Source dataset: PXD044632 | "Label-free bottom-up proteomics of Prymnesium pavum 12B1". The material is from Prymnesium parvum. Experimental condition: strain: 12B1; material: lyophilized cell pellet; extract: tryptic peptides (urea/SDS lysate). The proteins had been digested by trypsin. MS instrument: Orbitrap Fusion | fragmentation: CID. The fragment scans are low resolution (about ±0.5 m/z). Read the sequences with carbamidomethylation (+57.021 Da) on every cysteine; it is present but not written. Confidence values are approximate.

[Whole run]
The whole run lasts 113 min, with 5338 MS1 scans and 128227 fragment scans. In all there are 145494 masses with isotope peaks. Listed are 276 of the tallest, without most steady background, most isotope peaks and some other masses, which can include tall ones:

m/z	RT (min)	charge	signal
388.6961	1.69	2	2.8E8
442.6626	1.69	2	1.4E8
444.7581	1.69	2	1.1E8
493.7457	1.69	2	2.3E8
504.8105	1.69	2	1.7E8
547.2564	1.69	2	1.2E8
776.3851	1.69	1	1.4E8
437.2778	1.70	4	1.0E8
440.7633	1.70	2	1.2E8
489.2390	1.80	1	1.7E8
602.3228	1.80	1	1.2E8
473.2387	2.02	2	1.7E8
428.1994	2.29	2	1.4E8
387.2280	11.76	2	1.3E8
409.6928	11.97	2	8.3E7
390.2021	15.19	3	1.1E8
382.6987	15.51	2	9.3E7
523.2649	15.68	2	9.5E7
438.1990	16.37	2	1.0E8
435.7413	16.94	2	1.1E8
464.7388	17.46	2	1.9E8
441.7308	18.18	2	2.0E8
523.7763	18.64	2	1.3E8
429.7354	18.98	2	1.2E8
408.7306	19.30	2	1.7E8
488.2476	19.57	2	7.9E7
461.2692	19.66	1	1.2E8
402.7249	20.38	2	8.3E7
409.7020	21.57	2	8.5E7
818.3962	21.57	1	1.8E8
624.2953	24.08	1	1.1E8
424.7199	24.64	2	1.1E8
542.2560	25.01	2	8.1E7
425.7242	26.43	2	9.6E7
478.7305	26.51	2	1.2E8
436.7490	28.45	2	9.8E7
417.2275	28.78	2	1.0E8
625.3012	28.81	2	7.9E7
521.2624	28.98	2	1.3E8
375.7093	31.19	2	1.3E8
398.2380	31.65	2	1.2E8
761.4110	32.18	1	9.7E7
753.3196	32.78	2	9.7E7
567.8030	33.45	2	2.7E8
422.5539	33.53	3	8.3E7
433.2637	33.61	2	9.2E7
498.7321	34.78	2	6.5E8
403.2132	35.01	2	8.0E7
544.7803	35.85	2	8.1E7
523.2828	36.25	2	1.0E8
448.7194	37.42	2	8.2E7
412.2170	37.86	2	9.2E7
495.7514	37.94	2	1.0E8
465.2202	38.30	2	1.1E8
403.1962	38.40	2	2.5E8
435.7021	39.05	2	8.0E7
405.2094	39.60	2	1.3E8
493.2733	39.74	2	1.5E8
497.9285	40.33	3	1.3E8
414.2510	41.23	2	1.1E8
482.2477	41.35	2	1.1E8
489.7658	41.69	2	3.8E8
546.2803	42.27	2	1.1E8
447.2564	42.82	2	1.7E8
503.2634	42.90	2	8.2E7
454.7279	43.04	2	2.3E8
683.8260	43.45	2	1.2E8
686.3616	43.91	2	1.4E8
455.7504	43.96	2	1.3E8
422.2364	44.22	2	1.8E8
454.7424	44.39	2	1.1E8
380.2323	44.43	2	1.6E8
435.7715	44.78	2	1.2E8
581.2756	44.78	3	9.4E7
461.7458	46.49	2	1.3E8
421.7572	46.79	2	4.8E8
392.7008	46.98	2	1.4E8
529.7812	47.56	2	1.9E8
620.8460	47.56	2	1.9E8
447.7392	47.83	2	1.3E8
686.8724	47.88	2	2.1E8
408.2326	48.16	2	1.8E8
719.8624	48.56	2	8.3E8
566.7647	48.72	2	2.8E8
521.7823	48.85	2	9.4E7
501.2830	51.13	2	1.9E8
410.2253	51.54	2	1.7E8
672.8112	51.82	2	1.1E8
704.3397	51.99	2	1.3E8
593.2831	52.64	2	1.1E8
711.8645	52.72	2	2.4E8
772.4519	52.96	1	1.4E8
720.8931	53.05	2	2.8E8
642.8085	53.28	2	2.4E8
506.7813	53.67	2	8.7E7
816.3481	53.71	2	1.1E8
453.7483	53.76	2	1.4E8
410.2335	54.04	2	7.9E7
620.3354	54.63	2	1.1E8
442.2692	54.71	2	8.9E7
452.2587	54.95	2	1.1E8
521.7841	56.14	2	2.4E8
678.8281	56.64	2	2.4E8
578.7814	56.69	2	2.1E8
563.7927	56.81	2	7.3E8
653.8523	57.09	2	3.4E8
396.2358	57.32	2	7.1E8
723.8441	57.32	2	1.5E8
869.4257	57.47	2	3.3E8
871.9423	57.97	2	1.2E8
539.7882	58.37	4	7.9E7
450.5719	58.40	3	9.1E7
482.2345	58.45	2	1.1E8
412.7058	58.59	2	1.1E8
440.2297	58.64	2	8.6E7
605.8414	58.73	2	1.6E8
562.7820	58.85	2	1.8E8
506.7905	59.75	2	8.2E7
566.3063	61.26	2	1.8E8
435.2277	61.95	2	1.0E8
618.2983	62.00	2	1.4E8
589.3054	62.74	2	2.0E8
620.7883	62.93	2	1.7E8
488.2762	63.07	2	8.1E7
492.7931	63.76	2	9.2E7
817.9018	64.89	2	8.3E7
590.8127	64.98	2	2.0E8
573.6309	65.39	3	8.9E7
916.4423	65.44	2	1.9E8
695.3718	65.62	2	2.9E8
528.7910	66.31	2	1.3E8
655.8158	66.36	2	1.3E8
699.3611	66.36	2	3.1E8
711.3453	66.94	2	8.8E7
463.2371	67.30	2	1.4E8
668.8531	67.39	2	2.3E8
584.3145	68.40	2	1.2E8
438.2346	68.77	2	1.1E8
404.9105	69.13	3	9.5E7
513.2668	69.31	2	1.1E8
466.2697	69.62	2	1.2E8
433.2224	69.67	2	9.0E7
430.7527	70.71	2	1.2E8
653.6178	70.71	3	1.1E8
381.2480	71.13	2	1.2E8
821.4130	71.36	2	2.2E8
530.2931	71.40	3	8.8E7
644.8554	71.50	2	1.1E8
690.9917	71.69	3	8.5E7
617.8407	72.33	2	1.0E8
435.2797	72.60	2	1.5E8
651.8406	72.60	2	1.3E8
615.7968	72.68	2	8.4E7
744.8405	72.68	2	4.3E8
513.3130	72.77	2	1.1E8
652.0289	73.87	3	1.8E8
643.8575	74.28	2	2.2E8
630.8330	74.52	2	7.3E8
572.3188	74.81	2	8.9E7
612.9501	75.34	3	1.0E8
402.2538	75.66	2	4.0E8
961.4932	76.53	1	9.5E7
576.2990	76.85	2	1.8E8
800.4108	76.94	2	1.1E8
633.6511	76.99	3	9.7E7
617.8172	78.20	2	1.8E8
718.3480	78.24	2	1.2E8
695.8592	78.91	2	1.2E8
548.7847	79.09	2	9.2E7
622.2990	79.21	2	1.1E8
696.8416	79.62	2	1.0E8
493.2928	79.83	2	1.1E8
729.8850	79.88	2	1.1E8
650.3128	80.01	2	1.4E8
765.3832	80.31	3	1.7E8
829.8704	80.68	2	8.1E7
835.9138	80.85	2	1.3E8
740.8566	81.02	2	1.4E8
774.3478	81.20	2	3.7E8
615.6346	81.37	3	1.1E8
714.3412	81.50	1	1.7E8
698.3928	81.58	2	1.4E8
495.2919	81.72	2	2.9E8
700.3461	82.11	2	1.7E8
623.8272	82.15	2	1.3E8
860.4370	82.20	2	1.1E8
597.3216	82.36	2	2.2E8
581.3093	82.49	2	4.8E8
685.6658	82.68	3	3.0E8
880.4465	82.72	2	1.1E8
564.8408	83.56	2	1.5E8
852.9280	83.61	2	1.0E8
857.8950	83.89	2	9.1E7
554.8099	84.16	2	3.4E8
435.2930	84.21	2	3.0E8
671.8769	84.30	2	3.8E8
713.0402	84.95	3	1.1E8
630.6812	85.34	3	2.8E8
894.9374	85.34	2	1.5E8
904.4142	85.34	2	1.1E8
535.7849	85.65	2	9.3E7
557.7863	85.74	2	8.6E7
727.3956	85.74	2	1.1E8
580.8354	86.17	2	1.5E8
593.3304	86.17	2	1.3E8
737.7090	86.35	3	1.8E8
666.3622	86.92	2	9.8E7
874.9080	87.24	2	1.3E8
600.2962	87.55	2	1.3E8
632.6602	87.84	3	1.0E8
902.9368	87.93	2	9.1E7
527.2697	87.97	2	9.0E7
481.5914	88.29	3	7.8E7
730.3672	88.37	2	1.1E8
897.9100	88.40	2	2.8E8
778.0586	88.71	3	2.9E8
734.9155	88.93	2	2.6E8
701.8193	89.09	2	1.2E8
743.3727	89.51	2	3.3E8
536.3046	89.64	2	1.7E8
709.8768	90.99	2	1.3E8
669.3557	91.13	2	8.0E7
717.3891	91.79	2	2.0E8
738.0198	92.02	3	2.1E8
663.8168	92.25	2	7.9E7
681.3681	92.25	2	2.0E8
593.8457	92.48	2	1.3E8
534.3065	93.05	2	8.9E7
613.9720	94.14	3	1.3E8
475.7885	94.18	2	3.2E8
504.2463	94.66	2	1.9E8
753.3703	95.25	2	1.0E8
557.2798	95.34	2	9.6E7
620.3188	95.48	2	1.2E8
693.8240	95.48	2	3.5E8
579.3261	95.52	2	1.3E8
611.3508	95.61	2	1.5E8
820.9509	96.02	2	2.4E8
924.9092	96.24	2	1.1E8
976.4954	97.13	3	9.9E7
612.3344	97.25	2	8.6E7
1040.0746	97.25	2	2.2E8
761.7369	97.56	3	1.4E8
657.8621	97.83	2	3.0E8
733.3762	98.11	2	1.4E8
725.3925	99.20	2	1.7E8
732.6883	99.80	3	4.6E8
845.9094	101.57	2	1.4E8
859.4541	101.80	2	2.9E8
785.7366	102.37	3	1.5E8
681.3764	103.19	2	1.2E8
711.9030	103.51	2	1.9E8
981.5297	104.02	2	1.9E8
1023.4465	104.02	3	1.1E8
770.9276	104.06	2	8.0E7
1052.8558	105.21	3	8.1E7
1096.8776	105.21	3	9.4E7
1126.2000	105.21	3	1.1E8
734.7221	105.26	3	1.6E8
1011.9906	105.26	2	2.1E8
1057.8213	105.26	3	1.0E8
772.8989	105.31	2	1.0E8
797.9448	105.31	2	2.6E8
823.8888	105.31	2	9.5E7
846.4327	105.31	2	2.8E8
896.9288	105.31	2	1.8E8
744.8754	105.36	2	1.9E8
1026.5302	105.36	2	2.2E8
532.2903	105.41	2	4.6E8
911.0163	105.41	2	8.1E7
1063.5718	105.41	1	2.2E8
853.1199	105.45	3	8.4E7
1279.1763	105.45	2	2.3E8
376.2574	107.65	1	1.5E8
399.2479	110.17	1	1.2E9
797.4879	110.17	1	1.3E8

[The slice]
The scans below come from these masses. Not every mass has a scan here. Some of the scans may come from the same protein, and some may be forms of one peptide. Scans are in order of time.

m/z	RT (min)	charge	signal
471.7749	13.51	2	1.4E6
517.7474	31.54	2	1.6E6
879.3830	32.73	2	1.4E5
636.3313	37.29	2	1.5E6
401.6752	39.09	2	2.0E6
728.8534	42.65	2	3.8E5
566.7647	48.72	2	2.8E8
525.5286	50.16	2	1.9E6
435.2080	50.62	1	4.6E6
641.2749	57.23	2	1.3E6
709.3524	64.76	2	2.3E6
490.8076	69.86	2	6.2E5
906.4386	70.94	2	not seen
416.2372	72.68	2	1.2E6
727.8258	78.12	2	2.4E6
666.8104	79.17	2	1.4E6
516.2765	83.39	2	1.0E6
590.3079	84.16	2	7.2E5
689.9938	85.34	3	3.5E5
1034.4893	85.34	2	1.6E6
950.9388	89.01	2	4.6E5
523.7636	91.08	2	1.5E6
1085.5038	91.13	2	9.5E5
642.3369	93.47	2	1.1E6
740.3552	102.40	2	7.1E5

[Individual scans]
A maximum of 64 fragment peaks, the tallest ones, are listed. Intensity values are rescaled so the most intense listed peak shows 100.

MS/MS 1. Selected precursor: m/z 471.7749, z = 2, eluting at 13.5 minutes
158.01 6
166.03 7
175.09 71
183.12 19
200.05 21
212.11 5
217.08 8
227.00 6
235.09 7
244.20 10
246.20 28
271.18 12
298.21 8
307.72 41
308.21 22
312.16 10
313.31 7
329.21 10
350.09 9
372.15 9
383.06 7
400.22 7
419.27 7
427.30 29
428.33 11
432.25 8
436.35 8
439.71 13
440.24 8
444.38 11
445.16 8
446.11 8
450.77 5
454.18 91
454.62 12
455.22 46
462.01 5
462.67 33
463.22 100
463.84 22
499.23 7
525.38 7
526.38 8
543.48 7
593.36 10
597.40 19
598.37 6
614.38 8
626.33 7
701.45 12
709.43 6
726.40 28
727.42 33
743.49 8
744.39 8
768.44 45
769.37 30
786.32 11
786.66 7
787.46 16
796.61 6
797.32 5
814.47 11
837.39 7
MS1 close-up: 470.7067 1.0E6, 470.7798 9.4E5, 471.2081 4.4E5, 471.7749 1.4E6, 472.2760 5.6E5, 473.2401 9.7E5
Peak assignments:
* 175.09 = y1
* 246.20 = y2
* 614.38 = y6
* 307.72 = y6(2+)
* 786.32 = y8
* 329.21 = b3
* 626.33 = b6
* 768.44 = b8
* 158.01 = y1-17
* 597.40 = y6-17
* 312.16 = b3-17
* 400.22 = a4
* 463.22 = parent-18(2+)
Plausible peptides:
* RGDVVVAAR, probability 60%
* AQLVERAR, probability 10%
Source protein: BspA family leucine-rich repeat surface protein (AB1Y20_017785, A0AB34JMR1), if the peptide is right

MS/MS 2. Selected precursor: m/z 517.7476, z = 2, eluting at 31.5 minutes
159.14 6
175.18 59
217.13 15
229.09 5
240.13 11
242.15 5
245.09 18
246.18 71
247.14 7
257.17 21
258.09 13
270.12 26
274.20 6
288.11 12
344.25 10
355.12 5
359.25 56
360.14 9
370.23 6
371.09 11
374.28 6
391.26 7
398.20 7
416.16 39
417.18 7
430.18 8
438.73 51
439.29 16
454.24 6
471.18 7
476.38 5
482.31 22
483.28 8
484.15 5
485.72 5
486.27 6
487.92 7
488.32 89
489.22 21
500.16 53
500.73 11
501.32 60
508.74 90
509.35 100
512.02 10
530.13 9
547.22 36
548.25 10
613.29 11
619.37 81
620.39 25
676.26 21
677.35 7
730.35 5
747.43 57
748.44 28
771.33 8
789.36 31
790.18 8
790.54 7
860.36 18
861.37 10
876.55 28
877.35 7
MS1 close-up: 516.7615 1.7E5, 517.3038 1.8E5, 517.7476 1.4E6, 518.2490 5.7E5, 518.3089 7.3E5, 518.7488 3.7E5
Peak assignments:
* 175.18 = y1
* 246.18 = y2
* 359.25 = y3
* 488.32 = y4
* 619.37 = y5
* 747.43 = y6
* 374.28 = y6(2+)
* 876.55 = y7
* 438.73 = y7(2+)
* 482.31 = y8(2+)
* 159.14 = b2
* 288.11 = b3
* 416.16 = b4
* 547.22 = b5
* 676.26 = b6
* 789.36 = b7
* 860.36 = b8
* 229.09 = y2-17
* 471.18 = y4-17
* 730.35 = y6-17
* 270.12 = b3-18
* 398.20 = b4-18
* 530.13 = b5-17
* 771.33 = b7-18
* 508.74 = parent-18(2+)
* 360.14 = y3 13C
* 417.18 = b4 13C
* 489.22 = y4 13C
* 548.25 = b5 13C
* 620.39 = y5 13C
* 677.35 = b6 13C
* 748.44 = y6 13C
* 790.18 = b7 13C
* 861.37 = b8 13C
* 877.35 = y7 13C
Plausible peptides:
* ASEQMEIAR, probability 99%
Source protein: Uncharacterized protein (AB1Y20_019889, A0AB34JS46)

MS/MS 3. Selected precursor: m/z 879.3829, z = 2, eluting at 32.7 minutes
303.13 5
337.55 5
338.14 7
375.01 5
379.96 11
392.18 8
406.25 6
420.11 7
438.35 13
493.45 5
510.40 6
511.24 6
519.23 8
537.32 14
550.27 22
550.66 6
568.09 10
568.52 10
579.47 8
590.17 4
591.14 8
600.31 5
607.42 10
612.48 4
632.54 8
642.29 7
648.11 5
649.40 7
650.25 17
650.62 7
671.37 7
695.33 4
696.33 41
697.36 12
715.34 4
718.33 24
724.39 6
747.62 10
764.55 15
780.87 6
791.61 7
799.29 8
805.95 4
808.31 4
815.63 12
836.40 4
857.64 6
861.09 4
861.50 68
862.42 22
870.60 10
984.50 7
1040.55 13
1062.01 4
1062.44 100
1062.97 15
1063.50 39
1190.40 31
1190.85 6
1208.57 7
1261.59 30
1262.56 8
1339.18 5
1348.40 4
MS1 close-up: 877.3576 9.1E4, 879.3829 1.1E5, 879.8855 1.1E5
Peak assignments:
* 392.18 = y3
* 718.33 = y7
* 1062.44 = y10
* 1190.40 = y11
* 1261.59 = y12
* 568.09 = b7
* 696.33 = b8
* 1040.55 = b11
* 1208.57 = b13
* 338.14 = b4-17
* 550.27 = y5 or b7-18
* 870.60 = parent-18(2+)
* 697.36 = b8 13C
* 1262.56 = y12 13C
Plausible peptides:
* ADAPAAAQPSCPASAGCR, probability 90%
Source protein: SREBP regulating gene protein (AB1Y20_016410, A0AB34ICM7)

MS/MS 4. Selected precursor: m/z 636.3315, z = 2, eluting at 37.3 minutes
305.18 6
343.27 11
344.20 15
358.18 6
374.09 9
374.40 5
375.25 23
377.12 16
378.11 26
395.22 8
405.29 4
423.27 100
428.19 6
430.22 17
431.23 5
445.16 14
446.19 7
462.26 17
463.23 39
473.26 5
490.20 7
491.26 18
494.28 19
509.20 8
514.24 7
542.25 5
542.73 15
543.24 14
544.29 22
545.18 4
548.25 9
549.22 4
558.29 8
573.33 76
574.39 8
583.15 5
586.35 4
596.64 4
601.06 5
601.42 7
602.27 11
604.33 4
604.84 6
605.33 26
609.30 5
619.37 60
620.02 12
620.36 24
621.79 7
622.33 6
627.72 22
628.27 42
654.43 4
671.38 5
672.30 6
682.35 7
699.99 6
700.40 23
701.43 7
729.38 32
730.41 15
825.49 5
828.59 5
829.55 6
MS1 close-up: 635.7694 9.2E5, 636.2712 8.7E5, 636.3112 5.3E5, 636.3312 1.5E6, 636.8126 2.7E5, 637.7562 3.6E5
Peak assignments: none
Plausible peptides: no confident match

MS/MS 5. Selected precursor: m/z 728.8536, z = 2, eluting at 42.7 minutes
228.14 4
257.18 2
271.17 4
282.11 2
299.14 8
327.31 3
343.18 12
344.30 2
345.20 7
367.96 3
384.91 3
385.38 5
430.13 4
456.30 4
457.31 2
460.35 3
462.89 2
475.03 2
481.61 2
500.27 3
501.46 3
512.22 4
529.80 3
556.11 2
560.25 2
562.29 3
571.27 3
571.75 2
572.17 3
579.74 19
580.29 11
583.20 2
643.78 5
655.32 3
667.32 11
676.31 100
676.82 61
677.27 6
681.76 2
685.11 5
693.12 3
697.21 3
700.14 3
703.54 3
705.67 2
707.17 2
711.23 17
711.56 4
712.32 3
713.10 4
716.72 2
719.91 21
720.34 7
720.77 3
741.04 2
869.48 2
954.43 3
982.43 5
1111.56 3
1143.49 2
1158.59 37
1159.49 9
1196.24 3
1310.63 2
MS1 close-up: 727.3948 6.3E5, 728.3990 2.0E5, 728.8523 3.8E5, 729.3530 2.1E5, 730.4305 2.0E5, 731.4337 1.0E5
Peak assignments:
* 1158.59 = y10
* 579.74 = y10(2+)
* 228.14 = b3
* 299.14 = b4
* 869.48 = b9
* 982.43 = b10
* 1111.56 = b11
* 271.17 = a4
* 954.43 = a10
* 719.91 = parent-18(2+)
* 1159.49 = y10 13C
Plausible peptides:
* AVGAPTDEQIENGR, probability 75%
Source protein: Uncharacterized protein (AB1Y20_004624, A0AB34IYP4), if the peptide is right

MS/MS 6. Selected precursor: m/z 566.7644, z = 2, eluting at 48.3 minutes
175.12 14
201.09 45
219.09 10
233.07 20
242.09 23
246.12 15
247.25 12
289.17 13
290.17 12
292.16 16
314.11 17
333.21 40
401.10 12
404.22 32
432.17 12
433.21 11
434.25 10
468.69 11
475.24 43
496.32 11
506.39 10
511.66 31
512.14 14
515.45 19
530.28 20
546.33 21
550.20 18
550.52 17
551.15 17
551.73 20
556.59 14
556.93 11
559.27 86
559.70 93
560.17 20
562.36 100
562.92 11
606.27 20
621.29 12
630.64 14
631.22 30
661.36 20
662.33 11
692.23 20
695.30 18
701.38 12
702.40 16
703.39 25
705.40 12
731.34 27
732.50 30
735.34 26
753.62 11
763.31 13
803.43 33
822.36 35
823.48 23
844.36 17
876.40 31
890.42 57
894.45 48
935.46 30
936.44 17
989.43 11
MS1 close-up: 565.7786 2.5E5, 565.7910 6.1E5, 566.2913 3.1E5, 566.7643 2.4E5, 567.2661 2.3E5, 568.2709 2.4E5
Peak assignments: none
Plausible peptides: no reliable match

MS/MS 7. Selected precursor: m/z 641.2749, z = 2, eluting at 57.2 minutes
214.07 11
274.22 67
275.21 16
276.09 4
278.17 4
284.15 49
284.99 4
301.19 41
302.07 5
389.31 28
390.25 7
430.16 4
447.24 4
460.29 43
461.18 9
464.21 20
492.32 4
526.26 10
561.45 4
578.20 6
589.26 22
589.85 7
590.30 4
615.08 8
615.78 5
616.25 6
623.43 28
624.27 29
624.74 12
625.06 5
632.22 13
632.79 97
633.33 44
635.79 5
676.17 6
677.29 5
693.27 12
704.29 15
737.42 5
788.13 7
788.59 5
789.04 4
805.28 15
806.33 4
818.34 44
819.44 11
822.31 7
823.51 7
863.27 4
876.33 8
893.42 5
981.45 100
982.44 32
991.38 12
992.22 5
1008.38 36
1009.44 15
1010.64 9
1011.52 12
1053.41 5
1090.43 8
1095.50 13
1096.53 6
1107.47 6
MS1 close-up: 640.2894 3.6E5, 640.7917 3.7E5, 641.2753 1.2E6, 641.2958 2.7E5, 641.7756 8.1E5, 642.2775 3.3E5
Peak assignments:
* 274.22 = y2
* 389.31 = y3
* 460.29 = y4
* 589.26 = y5
* 704.29 = y6
* 818.34 = y7
* 981.45 = y8
* 1095.50 = y9
* 301.19 = b2
* 464.21 = b3
* 578.20 = b4
* 693.27 = b5
* 822.31 = b6
* 893.42 = b7
* 1008.38 = b8
* 1107.47 = b9
* 284.15 = b2-17
* 447.24 = b3-17
* 676.17 = b5-17
* 805.28 = b6-17
* 876.33 = b7-17
* 991.38 = b8-17
* 1090.43 = b9-17
* 632.22 = parent-18(2+)
* 390.25 = y3 13C
* 461.18 = y4 13C
* 806.33 = b6-17 13C
* 819.44 = y7 13C
* 982.44 = y8 13C
* 992.22 = b8-17 13C
* 1009.44 = b8 13C
* 1096.53 = y9 13C
Plausible peptides:
* WNYNDEADVR, probability 99%
Source protein: Glucosidase II subunit alpha (AB1Y20_010954, A0AB34ISS0)

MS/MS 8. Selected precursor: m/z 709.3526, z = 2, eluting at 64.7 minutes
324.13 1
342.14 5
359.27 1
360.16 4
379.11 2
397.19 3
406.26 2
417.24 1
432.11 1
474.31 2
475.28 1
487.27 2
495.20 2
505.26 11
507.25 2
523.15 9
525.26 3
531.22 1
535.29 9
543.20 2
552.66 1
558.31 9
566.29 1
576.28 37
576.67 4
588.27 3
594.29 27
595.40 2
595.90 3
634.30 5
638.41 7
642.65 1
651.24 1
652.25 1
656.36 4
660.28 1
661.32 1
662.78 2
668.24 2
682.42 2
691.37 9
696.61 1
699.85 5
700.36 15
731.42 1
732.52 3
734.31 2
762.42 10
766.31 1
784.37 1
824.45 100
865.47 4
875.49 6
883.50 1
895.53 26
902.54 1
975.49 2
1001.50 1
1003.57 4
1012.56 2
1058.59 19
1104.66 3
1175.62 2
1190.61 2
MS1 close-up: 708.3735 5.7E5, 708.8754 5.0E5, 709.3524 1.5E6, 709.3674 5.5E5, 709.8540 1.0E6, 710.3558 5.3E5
Peak assignments:
* 824.45 = y7
* 895.53 = y8
* 1058.59 = y9
* 360.16 = b5
* 523.15 = b6
* 594.29 = b7
* 691.37 = b8
* 342.14 = b5-18
* 505.26 = b6-18
* 576.28 = b7-18
* 700.36 = parent-18(2+)
* 595.40 = b7 13C
Plausible peptides:
* SGSGAYAPPNVLER, probability 90%
Source protein: Glucosidase II subunit alpha (AB1Y20_010954, A0AB34ISS0)

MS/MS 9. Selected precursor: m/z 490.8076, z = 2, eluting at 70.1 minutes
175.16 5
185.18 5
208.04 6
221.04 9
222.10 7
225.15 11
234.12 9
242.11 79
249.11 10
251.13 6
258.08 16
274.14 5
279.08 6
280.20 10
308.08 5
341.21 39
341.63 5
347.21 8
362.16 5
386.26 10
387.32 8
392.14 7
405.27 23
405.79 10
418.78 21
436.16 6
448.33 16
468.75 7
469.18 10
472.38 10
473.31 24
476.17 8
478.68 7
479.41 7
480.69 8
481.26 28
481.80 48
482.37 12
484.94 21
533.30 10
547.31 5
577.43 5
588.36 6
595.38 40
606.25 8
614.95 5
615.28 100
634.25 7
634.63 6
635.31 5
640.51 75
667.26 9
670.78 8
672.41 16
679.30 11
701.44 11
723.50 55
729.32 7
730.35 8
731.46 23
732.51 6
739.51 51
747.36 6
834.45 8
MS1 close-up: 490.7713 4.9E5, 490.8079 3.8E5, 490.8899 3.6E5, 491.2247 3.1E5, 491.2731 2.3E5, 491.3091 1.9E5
Peak assignments:
* 234.12 = y2
* 347.21 = y3
* 640.51 = y6
* 739.51 = y7
* 242.11 = b2
* 341.21 = b3
* 634.25 = b6
* 747.36 = b7
* 834.45 = b8
* 225.15 = b2-17
* 730.35 = b7-17
* 481.80 = parent-18(2+)
Plausible peptides:
* LQVPVPLSK, probability 99%
Source protein: GOLD domain-containing protein (AB1Y20_013703, A0AB34IH31)

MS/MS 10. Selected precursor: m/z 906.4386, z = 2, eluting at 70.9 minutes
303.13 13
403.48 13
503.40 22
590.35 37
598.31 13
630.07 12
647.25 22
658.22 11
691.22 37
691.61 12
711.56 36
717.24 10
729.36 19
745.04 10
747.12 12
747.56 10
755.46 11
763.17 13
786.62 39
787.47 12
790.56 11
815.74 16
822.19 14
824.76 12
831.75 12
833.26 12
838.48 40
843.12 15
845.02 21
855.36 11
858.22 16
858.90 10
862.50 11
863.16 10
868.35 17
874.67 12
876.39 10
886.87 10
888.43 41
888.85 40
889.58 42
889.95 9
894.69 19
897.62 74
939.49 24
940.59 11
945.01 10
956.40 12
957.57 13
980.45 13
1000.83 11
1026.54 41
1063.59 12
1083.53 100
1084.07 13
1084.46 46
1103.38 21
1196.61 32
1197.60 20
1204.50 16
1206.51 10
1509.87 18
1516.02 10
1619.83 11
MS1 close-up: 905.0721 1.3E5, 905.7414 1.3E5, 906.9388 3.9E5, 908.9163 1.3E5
Peak assignments:
* 303.13 = y2
* 503.40 = y4
* 590.35 = y5
* 691.22 = y6
* 838.48 = y7
* 939.49 = y8
* 1026.54 = y9
* 1083.53 = y10
* 1196.61 = y11
* 729.36 = b8
* 1509.87 = b16
* 598.31 = b7-18
* 711.56 = b8-18
* 1619.83 = b17-18
* 897.62 = parent-18(2+)
* 940.59 = y8 13C
* 1197.60 = y11 13C
Plausible peptides:
* VAATDSALGSTFTSAEQR, probability 99%
Source protein: cGMP-dependent protein kinase (AB1Y20_019501, A0AB34JUR0)

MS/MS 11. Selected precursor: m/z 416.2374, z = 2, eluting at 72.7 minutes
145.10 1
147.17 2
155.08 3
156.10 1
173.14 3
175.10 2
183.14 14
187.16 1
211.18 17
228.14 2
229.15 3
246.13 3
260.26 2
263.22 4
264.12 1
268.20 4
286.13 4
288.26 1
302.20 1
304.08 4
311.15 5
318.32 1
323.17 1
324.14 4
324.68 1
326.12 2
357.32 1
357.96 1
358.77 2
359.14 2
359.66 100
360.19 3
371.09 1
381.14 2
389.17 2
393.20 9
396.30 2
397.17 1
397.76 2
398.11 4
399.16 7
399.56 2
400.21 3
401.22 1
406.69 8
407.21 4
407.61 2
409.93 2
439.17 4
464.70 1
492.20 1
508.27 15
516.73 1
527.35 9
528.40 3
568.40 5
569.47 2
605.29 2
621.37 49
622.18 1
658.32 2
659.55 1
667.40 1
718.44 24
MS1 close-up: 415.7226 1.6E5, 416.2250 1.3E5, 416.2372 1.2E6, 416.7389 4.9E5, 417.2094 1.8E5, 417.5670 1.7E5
Peak assignments:
* 246.13 = y2
* 393.20 = y3
* 508.27 = y4
* 621.37 = y5
* 311.15 = y5(2+)
* 718.44 = y6
* 359.66 = y6(2+)
* 211.18 = b2
* 324.14 = b3
* 439.17 = b4
* 229.15 = y2-17
* 568.40 = b5-18
* 183.14 = a2
* 407.21 = parent-18(2+)
* 569.47 = b5-18 13C
* 622.18 = y5 13C
Plausible peptides:
* LPLDFAR, probability 99%
Source protein: Uncharacterized protein (AB1Y20_019889, A0AB34JS46)

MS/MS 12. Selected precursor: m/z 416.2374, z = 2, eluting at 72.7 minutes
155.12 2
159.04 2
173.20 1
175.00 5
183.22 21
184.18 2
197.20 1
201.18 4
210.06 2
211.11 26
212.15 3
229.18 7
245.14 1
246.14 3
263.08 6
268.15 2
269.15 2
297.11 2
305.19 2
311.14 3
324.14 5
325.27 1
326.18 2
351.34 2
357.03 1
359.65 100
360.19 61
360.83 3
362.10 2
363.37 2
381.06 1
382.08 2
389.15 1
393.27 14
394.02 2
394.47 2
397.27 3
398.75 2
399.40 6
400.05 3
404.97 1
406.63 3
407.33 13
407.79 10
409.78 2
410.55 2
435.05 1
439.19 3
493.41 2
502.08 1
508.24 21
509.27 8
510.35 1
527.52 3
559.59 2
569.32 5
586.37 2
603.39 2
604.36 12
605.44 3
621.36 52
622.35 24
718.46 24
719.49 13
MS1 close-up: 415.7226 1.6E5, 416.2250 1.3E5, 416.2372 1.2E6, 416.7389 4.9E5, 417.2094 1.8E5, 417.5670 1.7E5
The same precursor as scan 11 and at about the same time. The peaks in common include scan 11's b4, y2, y3, y4, y5, y5(2+), y6 and y6(2+).
Peak assignments:
* 175.00 = y1
* 246.14 = y2
* 393.27 = y3
* 508.24 = y4
* 621.36 = y5
* 311.14 = y5(2+)
* 718.46 = y6
* 359.65 = y6(2+)
* 211.11 = b2
* 324.14 = b3
* 439.19 = b4
* 586.37 = b5
* 229.18 = y2-17
* 603.39 = y5-18
* 604.36 = y5-17
* 183.22 = a2
* 407.33 = parent-18(2+)
* 509.27 = y4 13C
* 605.44 = y5-17 13C
* 622.35 = y5 13C
* 719.49 = y6 13C
Plausible peptides:
* LPLDFAR, probability 99%
Source protein: Uncharacterized protein (AB1Y20_019889, A0AB34JS46)

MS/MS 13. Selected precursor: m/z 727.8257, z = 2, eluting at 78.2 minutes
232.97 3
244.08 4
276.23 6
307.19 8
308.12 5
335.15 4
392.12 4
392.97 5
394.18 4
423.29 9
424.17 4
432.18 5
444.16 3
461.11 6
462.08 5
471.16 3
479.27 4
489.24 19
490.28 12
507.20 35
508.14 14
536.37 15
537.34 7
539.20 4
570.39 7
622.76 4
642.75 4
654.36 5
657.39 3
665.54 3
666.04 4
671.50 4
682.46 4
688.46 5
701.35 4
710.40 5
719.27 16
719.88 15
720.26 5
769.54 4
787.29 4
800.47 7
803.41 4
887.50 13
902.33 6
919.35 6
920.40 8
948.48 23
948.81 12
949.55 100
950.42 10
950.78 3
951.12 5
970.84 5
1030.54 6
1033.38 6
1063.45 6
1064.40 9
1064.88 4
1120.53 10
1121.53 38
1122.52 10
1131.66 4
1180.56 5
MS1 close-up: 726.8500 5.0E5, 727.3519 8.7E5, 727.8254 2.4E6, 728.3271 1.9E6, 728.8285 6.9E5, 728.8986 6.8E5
Peak assignments:
* 276.23 = y2
* 423.29 = y3
* 536.37 = y4
* 948.48 = y8
* 1063.45 = y9
* 1120.53 = y10
* 335.15 = b4
* 392.12 = b5
* 507.20 = b6
* 719.27 = b8
* 919.35 = b10
* 489.24 = b6-18
* 701.35 = b8-18
* 307.19 = a4
* 479.27 = a6
* 508.14 = b6 13C
* 537.34 = y4 13C
Plausible peptides:
* GGGYGDPDAELFTR, probability 99%
Source protein: Glucosidase II subunit alpha (AB1Y20_010954, A0AB34ISS0)

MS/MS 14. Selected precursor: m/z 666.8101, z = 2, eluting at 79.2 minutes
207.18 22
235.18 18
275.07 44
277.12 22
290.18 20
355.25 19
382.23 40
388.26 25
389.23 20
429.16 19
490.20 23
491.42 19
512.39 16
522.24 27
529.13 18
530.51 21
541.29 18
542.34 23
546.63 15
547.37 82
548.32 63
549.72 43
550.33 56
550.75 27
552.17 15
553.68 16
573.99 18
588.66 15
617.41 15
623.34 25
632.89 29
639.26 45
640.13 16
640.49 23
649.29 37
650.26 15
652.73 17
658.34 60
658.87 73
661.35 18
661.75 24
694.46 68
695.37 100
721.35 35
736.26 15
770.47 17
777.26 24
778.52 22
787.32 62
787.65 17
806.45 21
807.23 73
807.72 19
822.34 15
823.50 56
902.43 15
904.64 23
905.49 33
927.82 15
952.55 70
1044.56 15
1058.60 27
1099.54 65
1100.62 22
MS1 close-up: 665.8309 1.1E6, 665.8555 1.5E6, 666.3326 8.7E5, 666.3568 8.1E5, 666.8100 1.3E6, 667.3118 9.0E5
Peak assignments:
* 290.18 = y2
* 490.20 = y4
* 547.37 = y5
* 694.46 = y6
* 822.34 = y7
* 549.72 = y9(2+)
* 235.18 = b2
* 382.23 = b3
* 639.26 = b5
* 207.18 = a2
* 640.13 = b5 13C
Plausible peptides:
* AYFEQFGTVDR, probability 99%
Source protein: RRM domain-containing protein (AB1Y20_017576, A0AB34JPF0)

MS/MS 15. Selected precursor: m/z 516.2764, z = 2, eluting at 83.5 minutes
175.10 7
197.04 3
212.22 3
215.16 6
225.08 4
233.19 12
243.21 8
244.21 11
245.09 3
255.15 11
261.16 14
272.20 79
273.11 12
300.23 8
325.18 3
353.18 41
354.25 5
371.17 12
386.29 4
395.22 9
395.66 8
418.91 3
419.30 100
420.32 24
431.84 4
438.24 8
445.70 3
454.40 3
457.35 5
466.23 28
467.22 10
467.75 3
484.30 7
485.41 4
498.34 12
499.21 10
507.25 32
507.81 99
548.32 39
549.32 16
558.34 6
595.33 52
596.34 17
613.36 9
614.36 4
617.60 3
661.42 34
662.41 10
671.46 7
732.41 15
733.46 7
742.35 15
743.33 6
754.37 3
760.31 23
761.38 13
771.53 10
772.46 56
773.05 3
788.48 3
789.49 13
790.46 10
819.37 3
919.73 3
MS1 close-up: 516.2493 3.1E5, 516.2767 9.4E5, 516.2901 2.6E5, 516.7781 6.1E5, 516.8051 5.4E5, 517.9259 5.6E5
Peak assignments:
* 175.10 = y1
* 272.20 = y2
* 419.30 = y3
* 548.32 = y4
* 661.42 = y5
* 789.49 = y6
* 395.22 = y6(2+)
* 243.21 = b2
* 371.17 = b3
* 484.30 = b4
* 613.36 = b5
* 760.31 = b6
* 255.15 = y2-17
* 771.53 = y6-18
* 772.46 = y6-17
* 225.08 = b2-18
* 353.18 = b3-18
* 466.23 = b4-18
* 595.33 = b5-18
* 742.35 = b6-18
* 215.16 = a2
* 732.41 = a6
* 507.25 = parent-18(2+)
* 420.32 = y3 13C
* 467.22 = b4-18 13C
* 549.32 = y4 13C
* 614.36 = b5 13C
* 662.41 = y5 13C
* 761.38 = b6 13C
Plausible peptides:
* ELQLEFPR, probability 99%
Source protein: Uncharacterized protein (AB1Y20_019889, A0AB34JS46)

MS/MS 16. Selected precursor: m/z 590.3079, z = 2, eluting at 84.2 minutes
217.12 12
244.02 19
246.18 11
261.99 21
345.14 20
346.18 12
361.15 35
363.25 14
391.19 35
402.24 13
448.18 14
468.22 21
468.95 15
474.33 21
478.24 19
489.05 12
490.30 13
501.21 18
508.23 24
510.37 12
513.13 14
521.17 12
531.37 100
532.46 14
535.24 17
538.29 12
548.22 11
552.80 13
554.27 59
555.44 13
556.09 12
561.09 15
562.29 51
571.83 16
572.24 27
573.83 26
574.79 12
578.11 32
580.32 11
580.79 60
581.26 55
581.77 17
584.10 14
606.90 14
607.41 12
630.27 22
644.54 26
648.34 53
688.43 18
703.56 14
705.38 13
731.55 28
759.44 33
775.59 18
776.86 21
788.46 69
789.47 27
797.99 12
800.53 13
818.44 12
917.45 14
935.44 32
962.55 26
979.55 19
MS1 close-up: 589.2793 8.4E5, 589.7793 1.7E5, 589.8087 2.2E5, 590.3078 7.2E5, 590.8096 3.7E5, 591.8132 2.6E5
Peak assignments:
* 261.99 = y2
* 361.15 = y3
* 474.33 = y4
* 531.37 = y5
* 644.54 = y6
* 731.55 = y7
* 788.46 = y8
* 935.44 = y9
* 244.02 = b3
* 391.19 = b4
* 448.18 = b5
* 535.24 = b6
* 648.34 = b7
* 705.38 = b8
* 818.44 = b9
* 917.45 = b10
* 630.27 = b7-18
* 363.25 = a4
* 580.79 = parent-18(2+)
* 532.46 = y5 13C
* 789.47 = y8 13C
Plausible peptides:
* GDAFGSLGLVSR picked at isotope +1, probability 99%
Source protein: cGMP-dependent protein kinase (AB1Y20_019501, A0AB34JUR0)

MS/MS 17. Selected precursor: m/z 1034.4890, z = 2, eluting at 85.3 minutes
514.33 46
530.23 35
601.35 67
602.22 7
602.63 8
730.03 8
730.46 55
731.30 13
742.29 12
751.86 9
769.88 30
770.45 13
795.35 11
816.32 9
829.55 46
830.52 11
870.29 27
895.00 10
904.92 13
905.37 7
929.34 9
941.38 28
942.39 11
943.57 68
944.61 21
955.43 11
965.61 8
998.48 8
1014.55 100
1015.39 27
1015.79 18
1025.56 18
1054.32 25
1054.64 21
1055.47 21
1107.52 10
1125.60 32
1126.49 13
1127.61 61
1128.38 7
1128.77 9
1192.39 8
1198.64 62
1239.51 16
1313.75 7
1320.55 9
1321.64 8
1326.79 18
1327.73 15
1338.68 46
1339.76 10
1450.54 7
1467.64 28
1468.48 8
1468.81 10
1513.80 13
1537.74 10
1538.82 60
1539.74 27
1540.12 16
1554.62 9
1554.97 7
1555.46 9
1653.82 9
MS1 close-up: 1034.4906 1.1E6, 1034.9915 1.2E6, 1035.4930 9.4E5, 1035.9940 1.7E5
Peak assignments:
* 514.33 = y4
* 601.35 = y5
* 730.46 = y6
* 829.55 = y7
* 943.57 = y8
* 1014.55 = y9
* 1127.61 = y10
* 1198.64 = y11
* 1326.79 = y13
* 1538.82 = y15
* 769.88 = y15(2+)
* 1653.82 = y16
* 530.23 = b5
* 742.29 = b7
* 870.29 = b9
* 941.38 = b10
* 1054.64 = b11
* 1125.60 = b12
* 1239.51 = b13
* 1338.68 = b14
* 1467.64 = b15
* 1554.62 = b16
* 1107.52 = b12-18
* 1320.55 = b14-18
* 1450.54 = b15-17
* 1537.74 = b16-17
* 1025.56 = parent-18(2+)
* 602.22 = y5 13C
* 731.30 = y6 13C
* 830.52 = y7 13C
* 942.39 = b10 13C
* 944.61 = y8 13C
* 1015.39 = y9 13C
* 1126.49 = b12 13C
* 1327.73 = y13 13C
* 1339.76 = b14 13C
* 1468.48 = b15 13C
* 1539.74 = y15 13C
Plausible peptides:
* VADEDPDGAALANVESPLER, probability 99%
Source protein: Uncharacterized protein (AB1Y20_019889, A0AB34JS46)

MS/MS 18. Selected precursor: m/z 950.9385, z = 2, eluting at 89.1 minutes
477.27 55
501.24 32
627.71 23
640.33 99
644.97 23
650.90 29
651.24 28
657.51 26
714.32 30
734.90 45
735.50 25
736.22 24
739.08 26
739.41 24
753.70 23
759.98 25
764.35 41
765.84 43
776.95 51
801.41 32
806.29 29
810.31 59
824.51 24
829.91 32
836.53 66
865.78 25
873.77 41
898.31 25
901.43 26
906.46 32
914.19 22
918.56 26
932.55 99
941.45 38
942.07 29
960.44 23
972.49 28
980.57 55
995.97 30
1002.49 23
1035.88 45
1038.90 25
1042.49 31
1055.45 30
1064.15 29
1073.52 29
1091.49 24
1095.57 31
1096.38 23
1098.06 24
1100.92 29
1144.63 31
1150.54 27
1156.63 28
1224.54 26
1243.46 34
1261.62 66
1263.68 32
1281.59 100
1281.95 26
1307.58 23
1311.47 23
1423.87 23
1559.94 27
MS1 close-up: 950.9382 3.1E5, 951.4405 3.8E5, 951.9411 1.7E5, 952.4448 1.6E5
Peak assignments:
* 477.27 = y5
* 640.33 = y6
* 739.41 = y7
* 810.31 = y8
* 980.57 = y10
* 1095.57 = y11
* 1224.54 = y12
* 1281.59 = y13
* 829.91 = y16(2+)
* 806.29 = b7
* 1091.49 = b10
* 1261.62 = b12
* 960.44 = b9-18
* 1073.52 = b10-18
* 941.45 = parent-18(2+)
* 1096.38 = y11 13C
Plausible peptides:
* EIVDYGEDGLAVYADGSK, probability 99%
Source protein: Glucosidase II subunit alpha (AB1Y20_010954, A0AB34ISS0)

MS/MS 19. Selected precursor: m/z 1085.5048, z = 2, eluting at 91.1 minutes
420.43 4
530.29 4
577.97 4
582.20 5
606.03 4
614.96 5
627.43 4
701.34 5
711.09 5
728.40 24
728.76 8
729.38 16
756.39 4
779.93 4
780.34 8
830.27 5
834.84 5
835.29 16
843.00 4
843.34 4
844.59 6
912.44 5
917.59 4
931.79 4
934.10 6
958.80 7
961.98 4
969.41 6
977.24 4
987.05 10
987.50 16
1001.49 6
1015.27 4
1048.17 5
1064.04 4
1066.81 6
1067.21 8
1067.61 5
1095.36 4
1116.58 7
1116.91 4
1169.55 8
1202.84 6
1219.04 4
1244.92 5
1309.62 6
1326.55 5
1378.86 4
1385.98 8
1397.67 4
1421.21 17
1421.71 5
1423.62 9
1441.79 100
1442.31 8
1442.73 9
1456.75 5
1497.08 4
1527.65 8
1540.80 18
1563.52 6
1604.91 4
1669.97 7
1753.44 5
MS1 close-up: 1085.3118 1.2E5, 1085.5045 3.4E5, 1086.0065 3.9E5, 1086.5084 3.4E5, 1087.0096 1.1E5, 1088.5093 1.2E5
Peak assignments:
* 530.29 = y4
* 728.40 = y6
* 843.34 = y7
* 1001.49 = y9
* 1116.58 = y10
* 1441.79 = y13
* 1540.80 = y14
* 1669.97 = y15
* 835.29 = y15(2+)
* 1169.55 = b11
* 1423.62 = y13-18
* 1309.62 = b13-18
* 701.34 = a7
Plausible peptides:
* GAQDEEVPDLDGTDPTIELR, probability 99%
Source protein: GOLD domain-containing protein (AB1Y20_013703, A0AB34IH31)

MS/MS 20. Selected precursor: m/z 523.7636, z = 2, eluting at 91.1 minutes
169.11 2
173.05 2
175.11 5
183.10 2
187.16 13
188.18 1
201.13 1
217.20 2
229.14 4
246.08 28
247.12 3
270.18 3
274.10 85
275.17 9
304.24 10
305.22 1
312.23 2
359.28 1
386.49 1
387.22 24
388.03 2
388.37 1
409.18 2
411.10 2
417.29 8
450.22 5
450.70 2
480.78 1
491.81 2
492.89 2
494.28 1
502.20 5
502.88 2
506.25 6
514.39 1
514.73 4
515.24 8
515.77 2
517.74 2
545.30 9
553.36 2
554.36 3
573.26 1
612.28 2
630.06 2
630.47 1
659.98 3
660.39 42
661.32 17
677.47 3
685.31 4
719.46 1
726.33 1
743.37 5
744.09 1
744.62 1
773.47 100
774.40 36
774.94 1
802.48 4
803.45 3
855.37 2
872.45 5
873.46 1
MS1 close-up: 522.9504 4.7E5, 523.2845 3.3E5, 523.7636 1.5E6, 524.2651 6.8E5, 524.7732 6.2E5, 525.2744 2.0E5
Peak assignments:
* 175.11 = y1
* 304.24 = y2
* 417.29 = y3
* 545.30 = y4
* 660.39 = y5
* 773.47 = y6
* 274.10 = b2
* 387.22 = b3
* 502.20 = b4
* 743.37 = b6
* 872.45 = b7
* 612.28 = b5-18
* 246.08 = a2
* 514.73 = parent-18(2+)
* 388.03 = b3 13C
* 661.32 = y5 13C
* 774.40 = y6 13C
* 873.46 = b7 13C
Plausible peptides:
* SWLDQLER, probability 99%
Source protein: Uncharacterized protein (AB1Y20_019889, A0AB34JS46)

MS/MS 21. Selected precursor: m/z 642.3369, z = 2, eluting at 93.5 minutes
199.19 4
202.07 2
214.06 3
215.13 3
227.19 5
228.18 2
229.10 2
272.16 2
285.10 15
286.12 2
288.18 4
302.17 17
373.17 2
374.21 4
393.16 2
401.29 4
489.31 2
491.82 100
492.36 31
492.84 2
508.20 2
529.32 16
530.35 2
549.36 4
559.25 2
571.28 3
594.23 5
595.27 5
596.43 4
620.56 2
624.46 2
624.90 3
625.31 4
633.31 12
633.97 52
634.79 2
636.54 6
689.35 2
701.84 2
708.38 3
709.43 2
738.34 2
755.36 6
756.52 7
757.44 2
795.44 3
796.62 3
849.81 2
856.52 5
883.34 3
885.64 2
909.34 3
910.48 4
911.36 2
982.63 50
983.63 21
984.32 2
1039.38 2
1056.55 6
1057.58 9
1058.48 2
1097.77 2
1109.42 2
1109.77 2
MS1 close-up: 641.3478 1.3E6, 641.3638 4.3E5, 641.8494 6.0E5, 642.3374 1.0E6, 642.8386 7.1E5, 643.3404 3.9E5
Peak assignments:
* 288.18 = y2
* 401.29 = y3
* 529.32 = y4
* 756.52 = y6
* 982.63 = y8
* 491.82 = y8(2+)
* 1097.77 = y9
* 549.36 = y9(2+)
* 302.17 = b2
* 755.36 = b6
* 883.34 = b7
* 285.10 = b2-17
* 633.31 = parent-18(2+)
* 530.35 = y4 13C
* 757.44 = y6 13C
* 983.63 = y8 13C
Plausible peptides:
* WDPENIQILR, probability 99%
Source protein: Uncharacterized protein (AB1Y20_019889, A0AB34JS46)

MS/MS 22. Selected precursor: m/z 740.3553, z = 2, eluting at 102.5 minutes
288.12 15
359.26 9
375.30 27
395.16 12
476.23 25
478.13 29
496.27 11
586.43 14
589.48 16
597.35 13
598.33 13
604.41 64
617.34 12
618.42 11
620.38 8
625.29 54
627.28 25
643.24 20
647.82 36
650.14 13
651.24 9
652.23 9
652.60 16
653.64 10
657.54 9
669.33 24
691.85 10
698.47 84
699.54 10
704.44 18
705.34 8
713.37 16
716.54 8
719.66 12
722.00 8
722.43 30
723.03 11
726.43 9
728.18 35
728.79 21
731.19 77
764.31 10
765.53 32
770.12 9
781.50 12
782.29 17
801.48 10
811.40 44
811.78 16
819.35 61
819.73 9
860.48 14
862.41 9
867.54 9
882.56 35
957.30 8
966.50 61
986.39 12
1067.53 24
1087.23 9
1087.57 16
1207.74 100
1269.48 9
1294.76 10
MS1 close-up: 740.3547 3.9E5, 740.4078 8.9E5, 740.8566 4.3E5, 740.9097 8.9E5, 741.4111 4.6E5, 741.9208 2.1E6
Peak assignments:
* 375.30 = y3
* 476.23 = y4
* 589.48 = y5
* 704.44 = y6
* 819.35 = y7
* 966.50 = y8
* 1067.53 = y9
* 627.28 = y10(2+)
* 801.48 = y7-18
* 395.16 = b3-18
* 496.27 = b4-18
* 643.24 = b5-18
* 986.39 = b8-18
* 1087.57 = b9-18
* 731.19 = parent-18(2+)
* 705.34 = y6 13C
Plausible peptides:
* EPWTFDDLTTVR, probability 99%
Source protein: Glucosidase II subunit alpha (AB1Y20_010954, A0AB34ISS0)

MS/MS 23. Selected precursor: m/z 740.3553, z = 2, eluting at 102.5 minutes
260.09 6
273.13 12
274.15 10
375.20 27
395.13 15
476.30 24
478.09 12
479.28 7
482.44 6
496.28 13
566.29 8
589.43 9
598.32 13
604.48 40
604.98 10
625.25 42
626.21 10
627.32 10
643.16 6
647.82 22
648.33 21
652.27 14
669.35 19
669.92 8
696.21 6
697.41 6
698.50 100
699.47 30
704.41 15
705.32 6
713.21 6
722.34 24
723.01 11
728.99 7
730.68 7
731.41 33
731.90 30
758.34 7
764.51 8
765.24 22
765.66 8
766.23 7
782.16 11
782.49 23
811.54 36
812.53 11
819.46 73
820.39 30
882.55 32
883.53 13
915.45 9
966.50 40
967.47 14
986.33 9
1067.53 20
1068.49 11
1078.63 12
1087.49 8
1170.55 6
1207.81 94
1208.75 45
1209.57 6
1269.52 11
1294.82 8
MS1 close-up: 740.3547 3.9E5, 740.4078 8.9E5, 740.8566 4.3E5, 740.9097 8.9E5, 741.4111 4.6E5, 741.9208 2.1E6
The same precursor as scan 22 and at about the same time. The peaks in common include scan 22's y3, y4, y5, y6, y7, y8, y9 and y10(2+).
Peak assignments:
* 274.15 = y2
* 375.20 = y3
* 476.30 = y4
* 589.43 = y5
* 704.41 = y6
* 819.46 = y7
* 966.50 = y8
* 1067.53 = y9
* 627.32 = y10(2+)
* 395.13 = b3-18
* 496.28 = b4-18
* 643.16 = b5-18
* 758.34 = b6-18
* 1087.49 = b9-18
* 731.41 = parent-18(2+)
* 705.32 = y6 13C
* 820.39 = y7 13C
* 967.47 = y8 13C
* 1068.49 = y9 13C
Plausible peptides:
* EPWTFDDLTTVR, probability 99%
Source protein: Glucosidase II subunit alpha (AB1Y20_010954, A0AB34ISS0)

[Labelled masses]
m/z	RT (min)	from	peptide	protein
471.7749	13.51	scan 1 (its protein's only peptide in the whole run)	RGDVVVAAR (uncertain)	BspA family leucine-rich repeat surface protein (A0AB34JMR1), if the peptide is right (rests on one peptide)
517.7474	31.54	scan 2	ASEQMEIAR	Uncharacterized protein (A0AB34JS46)
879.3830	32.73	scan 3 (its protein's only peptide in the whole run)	ADAPAAAQPSCPASAGCR	SREBP regulating gene protein (A0AB34ICM7) (rests on one peptide)
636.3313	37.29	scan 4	no label	-
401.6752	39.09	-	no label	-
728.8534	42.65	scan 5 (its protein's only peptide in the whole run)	AVGAPTDEQIENGR (uncertain)	Uncharacterized protein (A0AB34IYP4), if the peptide is right (rests on one peptide)
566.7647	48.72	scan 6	no label	-
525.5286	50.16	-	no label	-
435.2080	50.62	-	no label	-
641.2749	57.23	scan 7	WNYNDEADVR	Glucosidase II subunit alpha (A0AB34ISS0)
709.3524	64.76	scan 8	SGSGAYAPPNVLER	Glucosidase II subunit alpha (A0AB34ISS0)
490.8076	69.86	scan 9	LQVPVPLSK	GOLD domain-containing protein (A0AB34IH31)
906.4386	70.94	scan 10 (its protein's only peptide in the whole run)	VAATDSALGSTFTSAEQR	cGMP-dependent protein kinase (A0AB34JUR0) (rests on one peptide)
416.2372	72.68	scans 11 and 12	LPLDFAR	Uncharacterized protein (A0AB34JS46)
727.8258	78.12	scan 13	GGGYGDPDAELFTR	Glucosidase II subunit alpha (A0AB34ISS0)
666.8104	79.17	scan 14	AYFEQFGTVDR	RRM domain-containing protein (A0AB34JPF0)
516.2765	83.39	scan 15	ELQLEFPR	Uncharacterized protein (A0AB34JS46)
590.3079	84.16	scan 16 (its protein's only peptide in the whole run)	GDAFGSLGLVSR picked at isotope +1	cGMP-dependent protein kinase (A0AB34JUR0) (rests on one peptide)
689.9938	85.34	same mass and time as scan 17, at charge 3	VADEDPDGAALANVESPLER	Uncharacterized protein (A0AB34JS46)
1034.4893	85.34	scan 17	VADEDPDGAALANVESPLER	Uncharacterized protein (A0AB34JS46)
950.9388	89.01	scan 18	EIVDYGEDGLAVYADGSK	Glucosidase II subunit alpha (A0AB34ISS0)
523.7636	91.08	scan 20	SWLDQLER	Uncharacterized protein (A0AB34JS46)
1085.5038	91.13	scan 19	GAQDEEVPDLDGTDPTIELR	GOLD domain-containing protein (A0AB34IH31)
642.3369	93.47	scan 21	WDPENIQILR	Uncharacterized protein (A0AB34JS46)
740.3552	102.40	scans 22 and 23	EPWTFDDLTTVR	Glucosidase II subunit alpha (A0AB34ISS0)

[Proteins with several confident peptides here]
- Scans 2, 11, 12, 15, 17, 20 and 21: 6 peptides of Uncharacterized protein (AB1Y20_019889, A0AB34JS46). These scans cover residues 114-123, 302-309, 316-322, 369-376, 446-454 and 653-672 of its 856 residues.
- Scans 7, 8, 13, 18, 22 and 23: 5 peptides of Glucosidase II subunit alpha (AB1Y20_010954, A0AB34ISS0). These scans cover residues 213-230, 416-425, 671-684, 707-718 and 899-912 of its 967 residues.
- Scans 9 and 19: 2 peptides of GOLD domain-containing protein (AB1Y20_013703, A0AB34IH31). These scans cover residues 733-741 and 844-863 of its 961 residues.
- Scans 10 and 16: 2 peptides of cGMP-dependent protein kinase (AB1Y20_019501, A0AB34JUR0). These scans cover residues 423-434 and 705-722 of its 1249 residues.